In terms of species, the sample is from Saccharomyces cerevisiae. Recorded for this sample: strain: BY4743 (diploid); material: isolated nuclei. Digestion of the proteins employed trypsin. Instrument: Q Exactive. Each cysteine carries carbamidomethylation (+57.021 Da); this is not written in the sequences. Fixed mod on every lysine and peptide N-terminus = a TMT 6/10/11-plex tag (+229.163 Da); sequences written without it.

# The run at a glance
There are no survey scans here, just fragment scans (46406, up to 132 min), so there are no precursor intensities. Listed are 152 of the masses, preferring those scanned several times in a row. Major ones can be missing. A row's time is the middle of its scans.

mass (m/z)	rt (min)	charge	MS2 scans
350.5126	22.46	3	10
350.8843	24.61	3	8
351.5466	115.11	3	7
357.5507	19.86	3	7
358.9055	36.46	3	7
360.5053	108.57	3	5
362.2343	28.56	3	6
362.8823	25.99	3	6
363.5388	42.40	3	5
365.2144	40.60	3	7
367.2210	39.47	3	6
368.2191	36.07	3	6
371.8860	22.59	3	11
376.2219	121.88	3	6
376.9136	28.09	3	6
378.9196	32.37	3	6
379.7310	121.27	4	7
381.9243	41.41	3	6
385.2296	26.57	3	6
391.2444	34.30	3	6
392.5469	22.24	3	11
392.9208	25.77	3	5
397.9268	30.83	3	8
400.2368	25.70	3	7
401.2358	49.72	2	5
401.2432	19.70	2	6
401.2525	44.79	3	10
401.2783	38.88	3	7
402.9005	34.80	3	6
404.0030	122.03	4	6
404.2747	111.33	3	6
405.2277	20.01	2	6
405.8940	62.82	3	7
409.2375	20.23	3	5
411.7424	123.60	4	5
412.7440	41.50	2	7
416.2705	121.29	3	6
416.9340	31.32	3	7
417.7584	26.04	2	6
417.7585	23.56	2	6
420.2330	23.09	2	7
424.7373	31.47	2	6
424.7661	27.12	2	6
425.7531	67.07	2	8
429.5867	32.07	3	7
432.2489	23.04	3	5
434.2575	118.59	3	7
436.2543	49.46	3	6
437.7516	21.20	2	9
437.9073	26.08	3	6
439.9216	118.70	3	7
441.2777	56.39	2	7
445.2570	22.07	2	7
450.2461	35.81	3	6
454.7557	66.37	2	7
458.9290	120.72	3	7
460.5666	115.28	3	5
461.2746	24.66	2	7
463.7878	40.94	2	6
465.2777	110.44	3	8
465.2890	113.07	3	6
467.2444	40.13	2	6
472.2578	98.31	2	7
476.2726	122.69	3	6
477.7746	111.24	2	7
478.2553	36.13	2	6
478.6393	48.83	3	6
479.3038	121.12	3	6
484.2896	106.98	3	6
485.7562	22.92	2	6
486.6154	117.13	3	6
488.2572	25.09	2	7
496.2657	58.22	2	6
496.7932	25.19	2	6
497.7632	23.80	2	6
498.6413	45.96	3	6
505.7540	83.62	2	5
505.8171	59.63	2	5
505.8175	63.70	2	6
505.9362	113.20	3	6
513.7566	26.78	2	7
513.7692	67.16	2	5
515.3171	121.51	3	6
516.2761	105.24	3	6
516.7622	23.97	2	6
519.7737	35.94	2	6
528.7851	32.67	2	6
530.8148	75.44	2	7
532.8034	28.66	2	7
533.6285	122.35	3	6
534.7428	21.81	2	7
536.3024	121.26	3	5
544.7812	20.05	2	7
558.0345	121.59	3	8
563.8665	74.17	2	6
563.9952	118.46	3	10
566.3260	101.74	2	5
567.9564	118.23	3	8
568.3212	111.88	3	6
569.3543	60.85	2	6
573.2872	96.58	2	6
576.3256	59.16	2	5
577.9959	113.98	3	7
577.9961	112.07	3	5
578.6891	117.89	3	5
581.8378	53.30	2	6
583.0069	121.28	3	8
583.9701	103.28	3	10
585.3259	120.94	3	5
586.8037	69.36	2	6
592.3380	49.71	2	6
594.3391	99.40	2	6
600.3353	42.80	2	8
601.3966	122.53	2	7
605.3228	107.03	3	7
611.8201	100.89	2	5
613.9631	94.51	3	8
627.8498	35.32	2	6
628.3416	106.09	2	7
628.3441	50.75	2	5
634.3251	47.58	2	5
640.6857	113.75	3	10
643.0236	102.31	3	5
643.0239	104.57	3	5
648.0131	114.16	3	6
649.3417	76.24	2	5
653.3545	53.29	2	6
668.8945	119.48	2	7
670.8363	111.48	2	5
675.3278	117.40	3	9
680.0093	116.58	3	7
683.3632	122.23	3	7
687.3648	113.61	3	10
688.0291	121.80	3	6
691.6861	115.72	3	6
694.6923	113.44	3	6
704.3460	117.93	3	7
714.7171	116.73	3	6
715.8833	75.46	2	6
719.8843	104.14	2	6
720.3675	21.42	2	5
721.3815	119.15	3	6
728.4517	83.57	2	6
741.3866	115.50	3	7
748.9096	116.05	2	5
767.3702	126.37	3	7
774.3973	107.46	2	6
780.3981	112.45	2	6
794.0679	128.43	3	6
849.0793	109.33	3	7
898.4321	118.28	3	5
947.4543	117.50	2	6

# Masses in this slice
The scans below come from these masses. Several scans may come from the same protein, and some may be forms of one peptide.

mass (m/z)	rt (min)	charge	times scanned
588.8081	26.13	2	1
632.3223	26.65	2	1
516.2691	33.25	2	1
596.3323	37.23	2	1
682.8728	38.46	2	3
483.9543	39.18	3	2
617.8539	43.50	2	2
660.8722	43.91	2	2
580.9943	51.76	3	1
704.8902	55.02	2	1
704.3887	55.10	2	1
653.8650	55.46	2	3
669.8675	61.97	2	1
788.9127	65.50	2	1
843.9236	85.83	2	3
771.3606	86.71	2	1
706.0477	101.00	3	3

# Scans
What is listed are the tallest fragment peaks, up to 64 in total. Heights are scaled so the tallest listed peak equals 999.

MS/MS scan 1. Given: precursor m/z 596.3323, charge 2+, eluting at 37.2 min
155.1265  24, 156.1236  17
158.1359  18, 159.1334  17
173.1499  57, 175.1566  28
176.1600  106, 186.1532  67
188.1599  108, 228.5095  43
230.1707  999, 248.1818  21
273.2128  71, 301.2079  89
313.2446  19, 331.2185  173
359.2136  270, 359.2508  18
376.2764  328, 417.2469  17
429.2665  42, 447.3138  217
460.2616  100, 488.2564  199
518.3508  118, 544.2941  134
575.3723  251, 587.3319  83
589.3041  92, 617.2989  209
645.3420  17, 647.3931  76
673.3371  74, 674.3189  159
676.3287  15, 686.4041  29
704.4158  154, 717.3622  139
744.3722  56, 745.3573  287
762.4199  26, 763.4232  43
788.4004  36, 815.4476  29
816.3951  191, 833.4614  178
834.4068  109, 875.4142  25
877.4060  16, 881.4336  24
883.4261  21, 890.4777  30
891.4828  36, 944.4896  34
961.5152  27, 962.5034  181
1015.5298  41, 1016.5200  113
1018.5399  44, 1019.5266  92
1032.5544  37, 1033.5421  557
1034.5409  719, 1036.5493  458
Ranked matches:
* EEEGAAK (prob. 0.99)
Peak labels: y1 at 376.28 | y2 at 447.31 | y3 at 518.35 | y4 at 575.37 | y5 at 704.42 | y6 at 833.46 | b1 at 359.21 | b2 at 488.26 | b3 at 617.30 | b4 at 674.32 | b5 at 745.36 | b6 at 816.40 | y1-NH3 at 359.25 | y5-H2O at 686.40 | y6-H2O at 815.45 | a1 at 331.22 | a2 at 460.26 | a3 at 589.30 | a5 at 717.36 | a6 at 788.40 | precursor-H2O^2+ at 587.33 | intact tag at 230.17

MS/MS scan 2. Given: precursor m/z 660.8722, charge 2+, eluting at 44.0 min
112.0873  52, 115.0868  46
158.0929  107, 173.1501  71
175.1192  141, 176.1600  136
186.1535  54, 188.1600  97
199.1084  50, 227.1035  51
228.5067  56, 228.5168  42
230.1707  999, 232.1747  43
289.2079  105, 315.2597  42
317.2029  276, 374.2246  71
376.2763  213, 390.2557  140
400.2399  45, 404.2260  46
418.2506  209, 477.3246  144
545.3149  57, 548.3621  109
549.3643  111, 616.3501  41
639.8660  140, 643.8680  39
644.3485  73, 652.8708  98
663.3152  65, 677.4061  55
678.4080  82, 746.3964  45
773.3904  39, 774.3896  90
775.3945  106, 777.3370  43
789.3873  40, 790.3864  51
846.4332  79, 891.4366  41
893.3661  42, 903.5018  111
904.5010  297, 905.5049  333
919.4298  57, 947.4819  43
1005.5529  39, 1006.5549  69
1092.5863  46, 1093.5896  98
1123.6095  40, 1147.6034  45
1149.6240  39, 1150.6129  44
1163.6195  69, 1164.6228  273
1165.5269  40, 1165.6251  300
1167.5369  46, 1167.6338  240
Ranked matches:
* STPEEATK (prob. 0.99)
Peak labels: y1 at 376.28 | y2 at 477.32 | y3 at 548.36 | y4 at 677.41 | y6 at 903.50 | b1 at 317.20 | b2 at 418.25 | b4 at 644.35 | b5 at 773.39 | b2-H2O at 400.24 | a1 at 289.21 | a2 at 390.26 | a4 at 616.35 | intact tag at 230.17

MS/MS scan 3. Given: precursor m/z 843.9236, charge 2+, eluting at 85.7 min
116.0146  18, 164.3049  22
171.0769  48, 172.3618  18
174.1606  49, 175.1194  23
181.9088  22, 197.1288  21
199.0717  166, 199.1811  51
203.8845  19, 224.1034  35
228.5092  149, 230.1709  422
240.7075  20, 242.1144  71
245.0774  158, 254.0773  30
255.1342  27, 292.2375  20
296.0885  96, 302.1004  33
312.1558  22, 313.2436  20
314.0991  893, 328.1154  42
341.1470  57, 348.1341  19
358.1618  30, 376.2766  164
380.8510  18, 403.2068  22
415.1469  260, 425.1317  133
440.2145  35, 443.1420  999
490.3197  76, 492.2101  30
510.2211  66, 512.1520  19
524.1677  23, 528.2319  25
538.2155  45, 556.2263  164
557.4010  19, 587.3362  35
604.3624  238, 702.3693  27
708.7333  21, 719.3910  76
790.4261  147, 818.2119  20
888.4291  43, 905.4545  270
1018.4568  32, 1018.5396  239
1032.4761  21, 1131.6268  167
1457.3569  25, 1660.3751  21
Ranked matches: none found

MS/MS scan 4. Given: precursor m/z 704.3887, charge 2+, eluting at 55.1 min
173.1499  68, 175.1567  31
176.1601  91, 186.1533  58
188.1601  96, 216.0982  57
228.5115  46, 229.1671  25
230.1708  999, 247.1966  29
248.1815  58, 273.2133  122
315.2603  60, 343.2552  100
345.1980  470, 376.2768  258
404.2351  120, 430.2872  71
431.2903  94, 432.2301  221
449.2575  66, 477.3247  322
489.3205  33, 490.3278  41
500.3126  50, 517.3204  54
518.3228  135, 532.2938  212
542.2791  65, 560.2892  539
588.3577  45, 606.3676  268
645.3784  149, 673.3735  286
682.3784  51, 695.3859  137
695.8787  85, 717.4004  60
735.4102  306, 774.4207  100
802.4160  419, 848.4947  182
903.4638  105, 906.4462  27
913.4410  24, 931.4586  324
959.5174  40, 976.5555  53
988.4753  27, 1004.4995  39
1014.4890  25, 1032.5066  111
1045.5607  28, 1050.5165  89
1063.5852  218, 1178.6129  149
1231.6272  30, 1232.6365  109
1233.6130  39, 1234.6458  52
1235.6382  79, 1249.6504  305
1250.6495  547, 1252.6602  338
Ranked matches:
* DSQLEETK (prob. 0.99)
Peak labels: y1 at 376.28 | y2 at 477.32 | y3 at 606.37 | y4 at 735.41 | y5 at 848.49 | y6 at 976.56 | y7 at 1063.59 | y7^2+ at 532.29 | b1 at 345.20 | b2 at 432.23 | b3 at 560.29 | b4 at 673.37 | b5 at 802.42 | b6 at 931.46 | b7 at 1032.51 | y3-H2O at 588.36 | y4-H2O at 717.40 | b3-H2O at 542.28 | b6-H2O at 913.44 | b7-H2O at 1014.49 | a2 at 404.24 | a4 at 645.38 | a5 at 774.42 | a6 at 903.46 | precursor-H2O^2+ at 695.39 | precursor-NH3^2+ at 695.88 | internal-SQ at 216.10 | intact tag at 230.17

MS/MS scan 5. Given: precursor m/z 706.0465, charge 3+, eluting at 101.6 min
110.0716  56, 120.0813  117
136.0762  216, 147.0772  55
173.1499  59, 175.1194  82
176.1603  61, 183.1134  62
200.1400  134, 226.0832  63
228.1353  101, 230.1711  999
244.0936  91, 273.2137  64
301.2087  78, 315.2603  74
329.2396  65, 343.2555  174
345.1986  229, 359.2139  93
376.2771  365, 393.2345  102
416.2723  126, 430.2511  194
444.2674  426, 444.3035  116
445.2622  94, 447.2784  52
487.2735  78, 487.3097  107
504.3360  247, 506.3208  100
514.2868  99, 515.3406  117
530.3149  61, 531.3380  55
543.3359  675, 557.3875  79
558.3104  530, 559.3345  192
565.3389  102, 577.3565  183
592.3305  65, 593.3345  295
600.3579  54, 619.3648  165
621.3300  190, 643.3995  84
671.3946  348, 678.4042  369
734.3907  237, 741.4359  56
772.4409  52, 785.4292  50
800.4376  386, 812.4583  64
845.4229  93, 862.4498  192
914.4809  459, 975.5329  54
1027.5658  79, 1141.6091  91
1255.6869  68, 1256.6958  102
Ranked matches:
* AEQLENLNIQDDQK (prob. 0.99)
Peak labels: y1 at 376.28 | y2 at 504.34 | y3 at 619.36 | y4 at 734.39 | y5 at 862.45 | y6 at 975.53 | b1 at 301.21 | b2 at 430.25 | b3 at 558.31 | b4 at 671.39 | b5 at 800.44 | b6 at 914.48 | b7 at 1027.57 | b8 at 1141.61 | y2-NH3 at 487.31 | y5-NH3 at 845.42 | a1 at 273.21 | a3 at 530.31 | a4 at 643.40 | a5 at 772.44 | intact tag at 230.17

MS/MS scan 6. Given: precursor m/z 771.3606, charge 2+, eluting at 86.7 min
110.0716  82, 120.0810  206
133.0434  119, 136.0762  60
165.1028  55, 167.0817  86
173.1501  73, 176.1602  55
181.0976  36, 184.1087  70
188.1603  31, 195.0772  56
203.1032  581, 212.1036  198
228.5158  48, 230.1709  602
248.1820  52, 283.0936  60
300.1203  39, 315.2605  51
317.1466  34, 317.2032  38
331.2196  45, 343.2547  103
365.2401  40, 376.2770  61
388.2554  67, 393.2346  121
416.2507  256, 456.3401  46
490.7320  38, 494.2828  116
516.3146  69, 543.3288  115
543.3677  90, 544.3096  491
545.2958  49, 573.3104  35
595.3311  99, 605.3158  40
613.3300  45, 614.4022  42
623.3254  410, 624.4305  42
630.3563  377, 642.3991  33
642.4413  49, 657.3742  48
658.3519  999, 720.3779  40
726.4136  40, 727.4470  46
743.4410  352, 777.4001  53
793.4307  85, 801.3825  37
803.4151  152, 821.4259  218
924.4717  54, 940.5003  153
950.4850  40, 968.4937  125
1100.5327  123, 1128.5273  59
Ranked matches:
* YTEPTFCPNPS (prob. 0.99)
Peak labels: y2 at 203.10 | y3 at 317.15 | b1 at 393.23 | b2 at 494.28 | b3 at 623.33 | b4 at 720.38 | b5 at 821.43 | b6 at 968.49 | b7 at 1128.53 | y3-NH3 at 300.12 | b3-H2O at 605.32 | b5-H2O at 803.42 | b6-H2O at 950.49 | a1 at 365.24 | a3 at 595.33 | a5 at 793.43 | a6 at 940.50 | a7 at 1100.53 | imm(F) at 120.08 | imm(C(cam)) at 133.04 | imm(Y) at 136.08 | intact tag at 230.17

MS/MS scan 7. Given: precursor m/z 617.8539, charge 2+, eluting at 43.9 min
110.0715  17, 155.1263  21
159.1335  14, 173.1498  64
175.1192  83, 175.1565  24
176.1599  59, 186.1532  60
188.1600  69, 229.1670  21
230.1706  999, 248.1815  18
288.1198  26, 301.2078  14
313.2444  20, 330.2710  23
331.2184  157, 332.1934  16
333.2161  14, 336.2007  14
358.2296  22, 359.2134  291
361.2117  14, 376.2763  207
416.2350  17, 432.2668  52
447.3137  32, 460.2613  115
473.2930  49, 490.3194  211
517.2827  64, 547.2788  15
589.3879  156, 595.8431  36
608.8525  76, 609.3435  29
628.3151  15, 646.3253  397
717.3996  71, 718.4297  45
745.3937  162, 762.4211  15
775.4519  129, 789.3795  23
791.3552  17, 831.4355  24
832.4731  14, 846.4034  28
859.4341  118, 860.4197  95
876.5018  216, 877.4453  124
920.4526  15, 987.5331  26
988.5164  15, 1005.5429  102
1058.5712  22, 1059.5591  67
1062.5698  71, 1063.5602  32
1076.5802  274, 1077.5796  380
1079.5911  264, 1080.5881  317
Ranked matches:
* ETGEVNK (prob. 0.95)
Peak labels: y1 at 376.28 | y2 at 490.32 | y3 at 589.39 | y4 at 718.43 | y5 at 775.45 | y6 at 876.50 | b1 at 359.21 | b2 at 460.26 | b3 at 517.28 | b4 at 646.33 | b5 at 745.39 | b6 at 859.43 | y2-NH3 at 473.29 | b4-H2O at 628.32 | a1 at 331.22 | a2 at 432.27 | a5 at 717.40 | precursor-H2O^2+ at 608.85 | precursor-NH3^2+ at 609.34 | internal-TGE at 288.12 | intact tag at 230.17

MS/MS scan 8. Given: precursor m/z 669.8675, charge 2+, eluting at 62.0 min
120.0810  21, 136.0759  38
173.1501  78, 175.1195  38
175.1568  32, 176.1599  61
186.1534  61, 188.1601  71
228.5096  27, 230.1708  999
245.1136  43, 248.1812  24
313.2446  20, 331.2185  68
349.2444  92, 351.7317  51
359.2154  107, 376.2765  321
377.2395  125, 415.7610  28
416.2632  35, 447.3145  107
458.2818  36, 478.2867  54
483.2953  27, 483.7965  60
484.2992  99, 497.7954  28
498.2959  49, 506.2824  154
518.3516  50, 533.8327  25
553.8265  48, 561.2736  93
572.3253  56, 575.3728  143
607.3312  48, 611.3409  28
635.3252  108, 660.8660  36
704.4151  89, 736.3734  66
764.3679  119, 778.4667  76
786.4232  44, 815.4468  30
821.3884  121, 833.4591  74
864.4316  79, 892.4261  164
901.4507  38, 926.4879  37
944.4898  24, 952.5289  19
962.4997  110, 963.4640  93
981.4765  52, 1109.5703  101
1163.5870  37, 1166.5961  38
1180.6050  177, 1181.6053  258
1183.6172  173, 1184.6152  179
Against scan 1, the neutral mass is about 147.07 Da heavier. The peaks in common include scan 1's y1, y2, y3, y4, y5 and y6. Shifted by that mass: that scan's b1 to 506.28 (b2 here), b2 to 635.33 (b3 here), b3 to 764.37 (b4 here), b4 to 821.39 (b5 here), b5 to 892.43 (b6 here).
Ranked matches:
* FEEEGAAK (prob. 0.99)
Peak labels: y1 at 376.28 | y2 at 447.31 | y3 at 518.35 | y4 at 575.37 | y5 at 704.42 | y6 at 833.46 | y7 at 962.50 | b1 at 377.24 | b2 at 506.28 | b3 at 635.33 | b4 at 764.37 | b5 at 821.39 | b6 at 892.43 | b7 at 963.46 | y6-H2O at 815.45 | y7-H2O at 944.49 | a1 at 349.24 | a2 at 478.29 | a3 at 607.33 | a4 at 736.37 | a6 at 864.43 | precursor-H2O^2+ at 660.87 | imm(F) at 120.08 | intact tag at 230.17

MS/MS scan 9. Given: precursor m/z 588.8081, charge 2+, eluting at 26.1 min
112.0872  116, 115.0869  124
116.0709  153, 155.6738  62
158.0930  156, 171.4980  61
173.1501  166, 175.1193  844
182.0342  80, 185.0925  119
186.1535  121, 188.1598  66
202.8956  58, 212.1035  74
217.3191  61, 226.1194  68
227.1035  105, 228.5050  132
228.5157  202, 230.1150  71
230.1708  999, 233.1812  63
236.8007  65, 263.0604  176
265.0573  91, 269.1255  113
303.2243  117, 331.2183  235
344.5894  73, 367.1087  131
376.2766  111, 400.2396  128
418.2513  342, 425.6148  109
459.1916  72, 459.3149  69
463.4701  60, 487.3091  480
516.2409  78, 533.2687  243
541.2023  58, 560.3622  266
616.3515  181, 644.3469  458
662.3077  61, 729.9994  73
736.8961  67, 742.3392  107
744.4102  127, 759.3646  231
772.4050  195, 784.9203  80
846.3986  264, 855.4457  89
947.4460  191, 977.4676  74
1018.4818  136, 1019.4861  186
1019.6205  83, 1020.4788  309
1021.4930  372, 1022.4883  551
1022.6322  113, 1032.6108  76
Ranked matches:
* TSPEQTER (prob. 0.99)
Peak labels: y1 at 175.12 | y4 at 533.27 | y5 at 662.31 | y6 at 759.36 | y7 at 846.40 | b1 at 331.22 | b2 at 418.25 | b4 at 644.35 | b5 at 772.41 | y1-NH3 at 158.09 | y4-NH3 at 516.24 | y6-NH3 at 742.34 | b2-H2O at 400.24 | b6-H2O at 855.45 | a1 at 303.22 | a3 at 487.31 | a4 at 616.35 | a5 at 744.41 | imm(R-NH3) at 112.09 | intact tag at 230.17

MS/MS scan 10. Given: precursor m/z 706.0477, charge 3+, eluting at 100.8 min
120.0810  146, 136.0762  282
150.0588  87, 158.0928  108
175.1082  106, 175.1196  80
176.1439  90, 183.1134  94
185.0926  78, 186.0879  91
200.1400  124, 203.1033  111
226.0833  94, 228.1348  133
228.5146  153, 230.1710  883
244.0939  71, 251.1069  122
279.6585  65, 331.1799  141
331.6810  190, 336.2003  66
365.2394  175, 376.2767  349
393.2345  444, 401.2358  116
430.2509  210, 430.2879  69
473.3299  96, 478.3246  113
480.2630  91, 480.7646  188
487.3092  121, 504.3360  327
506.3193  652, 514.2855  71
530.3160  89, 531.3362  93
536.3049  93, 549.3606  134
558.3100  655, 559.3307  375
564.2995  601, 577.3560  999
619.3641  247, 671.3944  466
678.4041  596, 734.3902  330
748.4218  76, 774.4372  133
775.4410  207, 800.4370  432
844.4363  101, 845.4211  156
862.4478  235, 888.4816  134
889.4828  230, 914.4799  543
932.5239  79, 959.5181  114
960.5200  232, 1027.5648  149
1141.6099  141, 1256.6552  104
The same precursor as scan 5. The peaks in common include that scan's b6, b7, b8, y1, y2, y3, y4 and y5.
Ranked matches:
* AEQLENLNIQDDQK (prob. 0.99)
Peak labels: y1 at 376.28 | y2 at 504.34 | y3 at 619.36 | y4 at 734.39 | y5 at 862.45 | b2 at 430.25 | b3 at 558.31 | b4 at 671.39 | b5 at 800.44 | b6 at 914.48 | b7 at 1027.56 | b8 at 1141.61 | y2-NH3 at 487.31 | y5-H2O at 844.44 | y5-NH3 at 845.42 | a3 at 530.32 | intact tag at 230.17

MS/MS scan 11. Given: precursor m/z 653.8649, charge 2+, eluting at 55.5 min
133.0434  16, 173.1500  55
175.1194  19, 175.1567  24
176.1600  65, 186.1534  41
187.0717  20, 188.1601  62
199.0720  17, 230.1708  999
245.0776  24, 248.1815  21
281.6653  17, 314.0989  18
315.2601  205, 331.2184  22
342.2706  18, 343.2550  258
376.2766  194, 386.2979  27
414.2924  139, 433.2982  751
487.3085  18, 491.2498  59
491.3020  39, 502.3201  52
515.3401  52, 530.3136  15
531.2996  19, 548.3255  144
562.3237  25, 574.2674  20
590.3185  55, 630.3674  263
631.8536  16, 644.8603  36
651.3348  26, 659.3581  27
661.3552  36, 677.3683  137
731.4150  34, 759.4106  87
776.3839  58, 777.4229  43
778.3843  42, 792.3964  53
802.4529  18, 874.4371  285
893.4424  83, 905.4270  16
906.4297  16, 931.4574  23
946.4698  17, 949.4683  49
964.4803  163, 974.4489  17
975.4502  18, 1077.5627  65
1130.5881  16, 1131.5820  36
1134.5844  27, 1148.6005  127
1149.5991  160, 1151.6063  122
Ranked matches:
* IATDEN[Deamidated]GK (prob. 0.99)
Peak labels: y1 at 376.28 | y2 at 433.30 | y3 at 548.33 | y4 at 677.37 | y5 at 792.40 | y6 at 893.44 | y7 at 964.48 | b1 at 343.26 | b2 at 414.29 | b3 at 515.34 | b4 at 630.37 | b5 at 759.41 | b6 at 874.44 | b7 at 931.46 | y3-H2O at 530.31 | y3-NH3 at 531.30 | y4-H2O at 659.36 | y7-H2O at 946.47 | a1 at 315.26 | a2 at 386.30 | a5 at 731.42 | precursor-H2O^2+ at 644.86 | internal-DE at 245.08 | intact tag at 230.17

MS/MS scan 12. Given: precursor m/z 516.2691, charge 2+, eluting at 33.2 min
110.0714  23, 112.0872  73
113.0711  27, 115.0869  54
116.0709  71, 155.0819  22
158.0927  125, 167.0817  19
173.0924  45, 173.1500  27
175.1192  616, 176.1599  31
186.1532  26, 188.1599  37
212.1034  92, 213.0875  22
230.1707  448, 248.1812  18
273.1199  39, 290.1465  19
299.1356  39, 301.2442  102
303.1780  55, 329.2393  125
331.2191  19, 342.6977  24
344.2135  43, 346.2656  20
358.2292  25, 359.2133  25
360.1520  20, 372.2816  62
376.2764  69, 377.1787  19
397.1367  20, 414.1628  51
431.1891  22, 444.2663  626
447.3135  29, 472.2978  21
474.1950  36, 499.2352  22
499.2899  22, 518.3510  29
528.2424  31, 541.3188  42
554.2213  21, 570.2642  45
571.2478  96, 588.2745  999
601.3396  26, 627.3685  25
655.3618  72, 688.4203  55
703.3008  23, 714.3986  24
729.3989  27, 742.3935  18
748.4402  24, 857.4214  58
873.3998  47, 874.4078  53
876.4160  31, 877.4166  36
Ranked matches:
* VDPNSDR (prob. 0.99)
Peak labels: y1 at 175.12 | y2 at 290.15 | y3 at 377.18 | y5 at 588.27 | y6 at 703.30 | b1 at 329.24 | b2 at 444.27 | b3 at 541.32 | b4 at 655.36 | b5 at 742.39 | b6 at 857.42 | y1-NH3 at 158.09 | y2-NH3 at 273.12 | y3-NH3 at 360.15 | y4-NH3 at 474.20 | y5-H2O at 570.26 | y5-NH3 at 571.25 | a1 at 301.24 | a4 at 627.37 | a5 at 714.40 | internal-PN at 212.10 | internal-DP at 213.09 | internal-PNS at 299.14 | internal-DPNS at 414.16 | imm(R-NH3) at 112.09 | intact tag at 230.17

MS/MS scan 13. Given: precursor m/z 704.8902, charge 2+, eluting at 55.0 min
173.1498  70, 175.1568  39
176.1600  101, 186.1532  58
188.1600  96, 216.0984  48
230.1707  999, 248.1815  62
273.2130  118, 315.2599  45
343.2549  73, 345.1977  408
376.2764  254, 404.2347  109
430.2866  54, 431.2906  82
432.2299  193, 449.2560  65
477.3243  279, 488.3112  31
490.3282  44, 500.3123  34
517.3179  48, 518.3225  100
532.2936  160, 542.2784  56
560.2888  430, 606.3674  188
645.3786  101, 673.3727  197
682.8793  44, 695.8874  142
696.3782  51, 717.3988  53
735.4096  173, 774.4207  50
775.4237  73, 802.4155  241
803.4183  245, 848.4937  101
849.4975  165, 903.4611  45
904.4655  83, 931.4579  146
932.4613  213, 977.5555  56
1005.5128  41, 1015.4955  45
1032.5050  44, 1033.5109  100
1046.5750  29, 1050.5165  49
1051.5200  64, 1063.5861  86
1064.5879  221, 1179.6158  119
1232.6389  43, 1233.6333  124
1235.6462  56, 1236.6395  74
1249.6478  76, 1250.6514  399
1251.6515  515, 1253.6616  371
Ranked matches:
* DSQLEETK as its M+1 isotope (prob. 0.99)
Peak labels: y1 at 376.28 | y2 at 477.32 | y3 at 606.37 | y4 at 735.41 | y5 at 848.49 | y7 at 1063.59 | y7^2+ at 532.29 | b1 at 345.20 | b2 at 432.23 | b3 at 560.29 | b4 at 673.37 | b5 at 802.42 | b6 at 931.46 | b7 at 1032.51 | y4-H2O at 717.40 | b3-H2O at 542.28 | a2 at 404.23 | a4 at 645.38 | a5 at 774.42 | a6 at 903.46 | intact tag at 230.17 | a5 M+1 at 775.42 | b5 M+1 at 803.42 | y5 M+1 at 849.50 | a6 M+1 at 904.47 | b6 M+1 at 932.46 | b7 M+1 at 1033.51 | y7 M+1 at 1064.59

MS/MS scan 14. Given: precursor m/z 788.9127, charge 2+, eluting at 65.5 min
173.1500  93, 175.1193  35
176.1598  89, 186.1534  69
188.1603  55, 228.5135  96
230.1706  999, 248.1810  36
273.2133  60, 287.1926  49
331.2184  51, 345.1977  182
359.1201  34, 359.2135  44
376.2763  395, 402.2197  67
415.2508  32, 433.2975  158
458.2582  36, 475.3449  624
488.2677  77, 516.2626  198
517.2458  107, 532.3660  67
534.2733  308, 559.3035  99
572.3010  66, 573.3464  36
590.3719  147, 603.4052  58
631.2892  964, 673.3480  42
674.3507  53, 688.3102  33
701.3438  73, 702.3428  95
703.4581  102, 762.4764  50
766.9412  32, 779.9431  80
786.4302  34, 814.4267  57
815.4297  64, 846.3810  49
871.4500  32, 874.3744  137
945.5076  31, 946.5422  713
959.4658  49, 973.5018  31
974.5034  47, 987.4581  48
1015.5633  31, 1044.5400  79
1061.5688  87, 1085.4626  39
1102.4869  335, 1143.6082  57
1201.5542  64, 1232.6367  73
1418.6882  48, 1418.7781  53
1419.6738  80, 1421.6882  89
Ranked matches:
* DGNN[Deamidated]GGEIDVK (prob. 0.99)
Peak labels: y1 at 376.28 | y2 at 475.34 | y3 at 590.37 | y4 at 703.46 | y7 at 946.54 | y8 at 1061.57 | y10 at 1232.64 | b1 at 345.20 | b2 at 402.22 | b3 at 516.26 | b4 at 631.29 | b5 at 688.31 | b7 at 874.37 | b8 at 987.46 | b9 at 1102.49 | b10 at 1201.55 | y3-NH3 at 573.35 | y8-NH3 at 1044.54 | b9-NH3 at 1085.46 | a3 at 488.27 | a7 at 846.38 | a8 at 959.47 | internal-N[Deamidated]GGE at 359.12 | intact tag at 230.17

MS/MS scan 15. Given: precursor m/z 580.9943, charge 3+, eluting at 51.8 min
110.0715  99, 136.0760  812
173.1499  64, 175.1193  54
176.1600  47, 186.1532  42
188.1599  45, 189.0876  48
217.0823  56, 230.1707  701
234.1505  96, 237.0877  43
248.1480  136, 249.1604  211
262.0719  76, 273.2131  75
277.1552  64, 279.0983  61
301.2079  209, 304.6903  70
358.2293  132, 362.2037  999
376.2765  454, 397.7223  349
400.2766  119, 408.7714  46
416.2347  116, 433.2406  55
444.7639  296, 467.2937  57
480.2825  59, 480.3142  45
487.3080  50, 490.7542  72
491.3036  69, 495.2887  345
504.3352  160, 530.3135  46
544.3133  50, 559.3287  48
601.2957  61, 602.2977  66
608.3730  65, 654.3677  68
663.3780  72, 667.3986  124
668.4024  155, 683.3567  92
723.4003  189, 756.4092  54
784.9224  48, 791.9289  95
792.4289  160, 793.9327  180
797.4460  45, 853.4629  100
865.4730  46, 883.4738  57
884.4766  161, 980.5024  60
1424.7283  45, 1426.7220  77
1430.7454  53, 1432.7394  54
Ranked matches:
* ADKDAQYDK (prob. 0.99)
Peak labels: y1 at 376.28 | y2 at 491.30 | y3 at 654.37 | y5 at 853.46 | y7^2+ at 663.38 | b1 at 301.21 | b2 at 416.23 | b4^2+ at 444.76 | b5^2+ at 480.28 | b6^2+ at 544.31 | b8^2+ at 683.36 | a1 at 273.21 | imm(Y) at 136.08 | intact tag at 230.17

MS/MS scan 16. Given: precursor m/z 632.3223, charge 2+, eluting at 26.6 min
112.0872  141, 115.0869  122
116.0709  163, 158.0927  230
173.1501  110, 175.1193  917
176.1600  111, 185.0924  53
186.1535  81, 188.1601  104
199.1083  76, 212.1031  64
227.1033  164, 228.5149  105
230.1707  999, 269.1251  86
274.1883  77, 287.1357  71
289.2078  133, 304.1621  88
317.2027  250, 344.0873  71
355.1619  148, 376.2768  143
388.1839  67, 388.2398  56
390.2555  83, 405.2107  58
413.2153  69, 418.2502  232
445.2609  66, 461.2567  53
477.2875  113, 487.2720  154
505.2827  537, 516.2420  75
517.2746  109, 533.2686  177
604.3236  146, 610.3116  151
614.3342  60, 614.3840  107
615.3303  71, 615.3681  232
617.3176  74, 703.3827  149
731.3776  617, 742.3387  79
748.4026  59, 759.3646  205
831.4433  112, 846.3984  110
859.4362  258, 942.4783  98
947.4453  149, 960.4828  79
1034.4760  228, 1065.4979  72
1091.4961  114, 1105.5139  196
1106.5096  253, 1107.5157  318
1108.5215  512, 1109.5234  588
Relative to scan 9, this peptide measures about 87.03 Da heavier. Shared peaks include scan 9's y1, y4, y6 and y7. Shifted by that mass: that scan's b1 to 418.25 (b2 here), b2 to 505.28 (b3 here), b4 to 731.38 (b5 here), b5 to 859.44 (b6 here).
Ranked matches:
* STSPEQTER (prob. 0.99)
Peak labels: y1 at 175.12 | y2 at 304.16 | y3 at 405.21 | y4 at 533.27 | y6 at 759.36 | y7 at 846.40 | y8 at 947.45 | b1 at 317.20 | b2 at 418.25 | b3 at 505.28 | b5 at 731.38 | b6 at 859.44 | b7 at 960.48 | y1-NH3 at 158.09 | y2-NH3 at 287.14 | y3-NH3 at 388.18 | y4-NH3 at 516.24 | y6-NH3 at 742.34 | b3-H2O at 487.27 | b7-H2O at 942.48 | a1 at 289.21 | a2 at 390.26 | a3 at 477.29 | a5 at 703.38 | a6 at 831.44 | internal-SP at 185.09 | internal-PE-CO at 199.11 | internal-PE at 227.10 | internal-PEQ at 355.16 | imm(R-NH3) at 112.09 | intact tag at 230.17

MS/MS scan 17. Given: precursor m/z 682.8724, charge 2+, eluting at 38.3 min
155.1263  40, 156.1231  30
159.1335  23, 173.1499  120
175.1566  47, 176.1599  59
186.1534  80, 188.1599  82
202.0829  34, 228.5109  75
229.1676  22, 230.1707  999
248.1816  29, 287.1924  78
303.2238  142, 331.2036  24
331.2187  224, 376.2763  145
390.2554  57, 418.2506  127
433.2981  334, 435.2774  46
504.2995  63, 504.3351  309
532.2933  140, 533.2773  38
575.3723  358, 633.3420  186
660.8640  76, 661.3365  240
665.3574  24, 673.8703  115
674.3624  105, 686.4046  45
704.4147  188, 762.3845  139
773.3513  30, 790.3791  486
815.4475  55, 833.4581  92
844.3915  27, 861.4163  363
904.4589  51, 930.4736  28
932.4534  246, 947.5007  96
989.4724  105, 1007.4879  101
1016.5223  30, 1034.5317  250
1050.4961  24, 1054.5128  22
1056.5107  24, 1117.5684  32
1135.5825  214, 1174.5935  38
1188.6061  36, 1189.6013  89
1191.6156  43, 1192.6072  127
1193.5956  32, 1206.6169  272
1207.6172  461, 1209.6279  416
Ranked matches:
* TSNEEAAGK (prob. 0.99)
Peak labels: y1 at 376.28 | y2 at 433.30 | y3 at 504.34 | y4 at 575.37 | y5 at 704.41 | y6 at 833.46 | y7 at 947.50 | y8 at 1034.53 | b1 at 331.22 | b2 at 418.25 | b3 at 532.29 | b4 at 661.34 | b5 at 790.38 | b6 at 861.42 | b7 at 932.45 | b8 at 989.47 | y5-H2O at 686.40 | y6-H2O at 815.45 | y7-NH3 at 930.47 | y8-H2O at 1016.52 | b5-NH3 at 773.35 | b6-NH3 at 844.39 | a1 at 303.22 | a2 at 390.26 | a3 at 504.30 | a4 at 633.34 | a5 at 762.38 | a7 at 904.46 | precursor-H2O^2+ at 673.87 | precursor-NH3^2+ at 674.36 | internal-SN at 202.08 | intact tag at 230.17

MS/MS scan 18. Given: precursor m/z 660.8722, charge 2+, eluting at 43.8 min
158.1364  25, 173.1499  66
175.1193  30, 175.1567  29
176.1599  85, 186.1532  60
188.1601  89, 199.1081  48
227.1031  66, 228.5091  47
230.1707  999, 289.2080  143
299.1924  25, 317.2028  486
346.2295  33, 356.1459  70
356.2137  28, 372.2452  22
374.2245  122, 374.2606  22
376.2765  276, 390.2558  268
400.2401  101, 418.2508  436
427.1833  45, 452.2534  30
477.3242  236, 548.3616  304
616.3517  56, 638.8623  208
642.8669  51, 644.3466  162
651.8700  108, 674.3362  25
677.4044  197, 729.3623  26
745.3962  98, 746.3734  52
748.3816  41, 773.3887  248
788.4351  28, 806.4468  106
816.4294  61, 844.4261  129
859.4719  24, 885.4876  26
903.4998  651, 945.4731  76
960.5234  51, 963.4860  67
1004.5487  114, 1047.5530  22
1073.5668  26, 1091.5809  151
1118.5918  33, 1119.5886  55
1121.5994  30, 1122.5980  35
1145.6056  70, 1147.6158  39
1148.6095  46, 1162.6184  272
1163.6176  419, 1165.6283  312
The same precursor as scan 2 and at about the same time. Recurring here: scan 2's b2, b4, b5, y1, y2, y3, y4 and y6.
Ranked matches:
* STPEEATK (prob. 0.99)
Peak labels: y1 at 376.28 | y2 at 477.32 | y3 at 548.36 | y4 at 677.40 | y5 at 806.45 | y6 at 903.50 | y6^2+ at 452.25 | y7 at 1004.55 | b1 at 317.20 | b2 at 418.25 | b4 at 644.35 | b5 at 773.39 | b6 at 844.43 | b7 at 945.47 | y5-H2O at 788.44 | y6-H2O at 885.49 | b2-H2O at 400.24 | a1 at 289.21 | a2 at 390.26 | a4 at 616.35 | a5 at 745.40 | a6 at 816.43 | precursor-H2O^2+ at 651.87 | internal-TP at 199.11 | internal-PE at 227.10 | internal-PEE at 356.15 | internal-PEEA at 427.18 | intact tag at 230.17

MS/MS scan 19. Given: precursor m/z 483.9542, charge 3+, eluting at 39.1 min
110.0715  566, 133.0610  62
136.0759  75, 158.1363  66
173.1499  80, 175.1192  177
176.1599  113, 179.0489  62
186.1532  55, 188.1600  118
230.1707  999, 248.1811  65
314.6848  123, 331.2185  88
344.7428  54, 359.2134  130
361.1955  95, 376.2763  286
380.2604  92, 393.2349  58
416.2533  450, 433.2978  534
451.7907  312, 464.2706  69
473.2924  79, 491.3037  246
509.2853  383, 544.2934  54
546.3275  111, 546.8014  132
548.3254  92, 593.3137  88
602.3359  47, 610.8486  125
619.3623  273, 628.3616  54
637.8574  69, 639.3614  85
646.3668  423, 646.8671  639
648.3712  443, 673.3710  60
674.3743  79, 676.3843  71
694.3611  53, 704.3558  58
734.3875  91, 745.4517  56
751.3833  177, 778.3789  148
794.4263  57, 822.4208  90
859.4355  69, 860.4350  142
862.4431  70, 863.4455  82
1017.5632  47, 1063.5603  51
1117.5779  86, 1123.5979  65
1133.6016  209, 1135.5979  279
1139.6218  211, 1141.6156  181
Ranked matches:
* EKDADGK (prob. 0.99)
Peak labels: y1 at 376.28 | y2 at 433.30 | y3 at 548.33 | y4 at 619.36 | y5 at 734.39 | y6^2+ at 546.33 | b1 at 359.21 | b3^2+ at 416.25 | b5 at 1017.56 | b5^2+ at 509.29 | y4-NH3 at 602.34 | a1 at 331.22 | intact tag at 230.17

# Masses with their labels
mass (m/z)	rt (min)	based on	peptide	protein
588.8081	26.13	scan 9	TSPEQTER	MCM6
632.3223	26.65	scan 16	STSPEQTER	MCM6
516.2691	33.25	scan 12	VDPNSDR	ACO2
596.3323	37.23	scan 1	EEEGAAK	PAB1
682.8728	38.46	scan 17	TSNEEAAGK	PAB1
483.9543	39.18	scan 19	EKDADGK	PAB1
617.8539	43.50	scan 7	ETGEVNK	ACO2
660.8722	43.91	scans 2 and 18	STPEEATK	PAB1
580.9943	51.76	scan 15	ADKDAQYDK	ACO2
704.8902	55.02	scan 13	DSQLEETK as its M+1 isotope	PAB1
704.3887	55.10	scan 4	DSQLEETK	PAB1
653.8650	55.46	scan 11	IATDEN[Deamidated]GK	PAB1
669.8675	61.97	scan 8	FEEEGAAK	PAB1
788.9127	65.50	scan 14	DGNN[Deamidated]GGEIDVK	ACO2
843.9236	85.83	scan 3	unlabelled	-
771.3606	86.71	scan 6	YTEPTFCPNPS	MCM6
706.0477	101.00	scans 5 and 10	AEQLENLNIQDDQK	PAB1

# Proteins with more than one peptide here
- Scans 1, 2, 4, 5, 8, 10, 11, 13, 17, 18 and 19: 8 peptides of Polyadenylate-binding protein, cytoplasmic and nuclear (PAB1, P04147). These scans cover residues 9-22, 157-164, 173-180, 208-215, 251-257, 370-377 and 521-529 of its 577 residues.
- Scans 6, 9 and 16: 3 peptides of DNA replication licensing factor MCM6 (MCM6, P53091). These scans cover residues 253-261 and 327-337 of its 1017 residues.
- Scans 7, 12, 14 and 15: 4 peptides of Aconitate hydratase, mitochondrial (ACO2, A6ZQD8). These scans cover residues 328-336, 562-568, 628-634 and 738-748 of its 789 residues.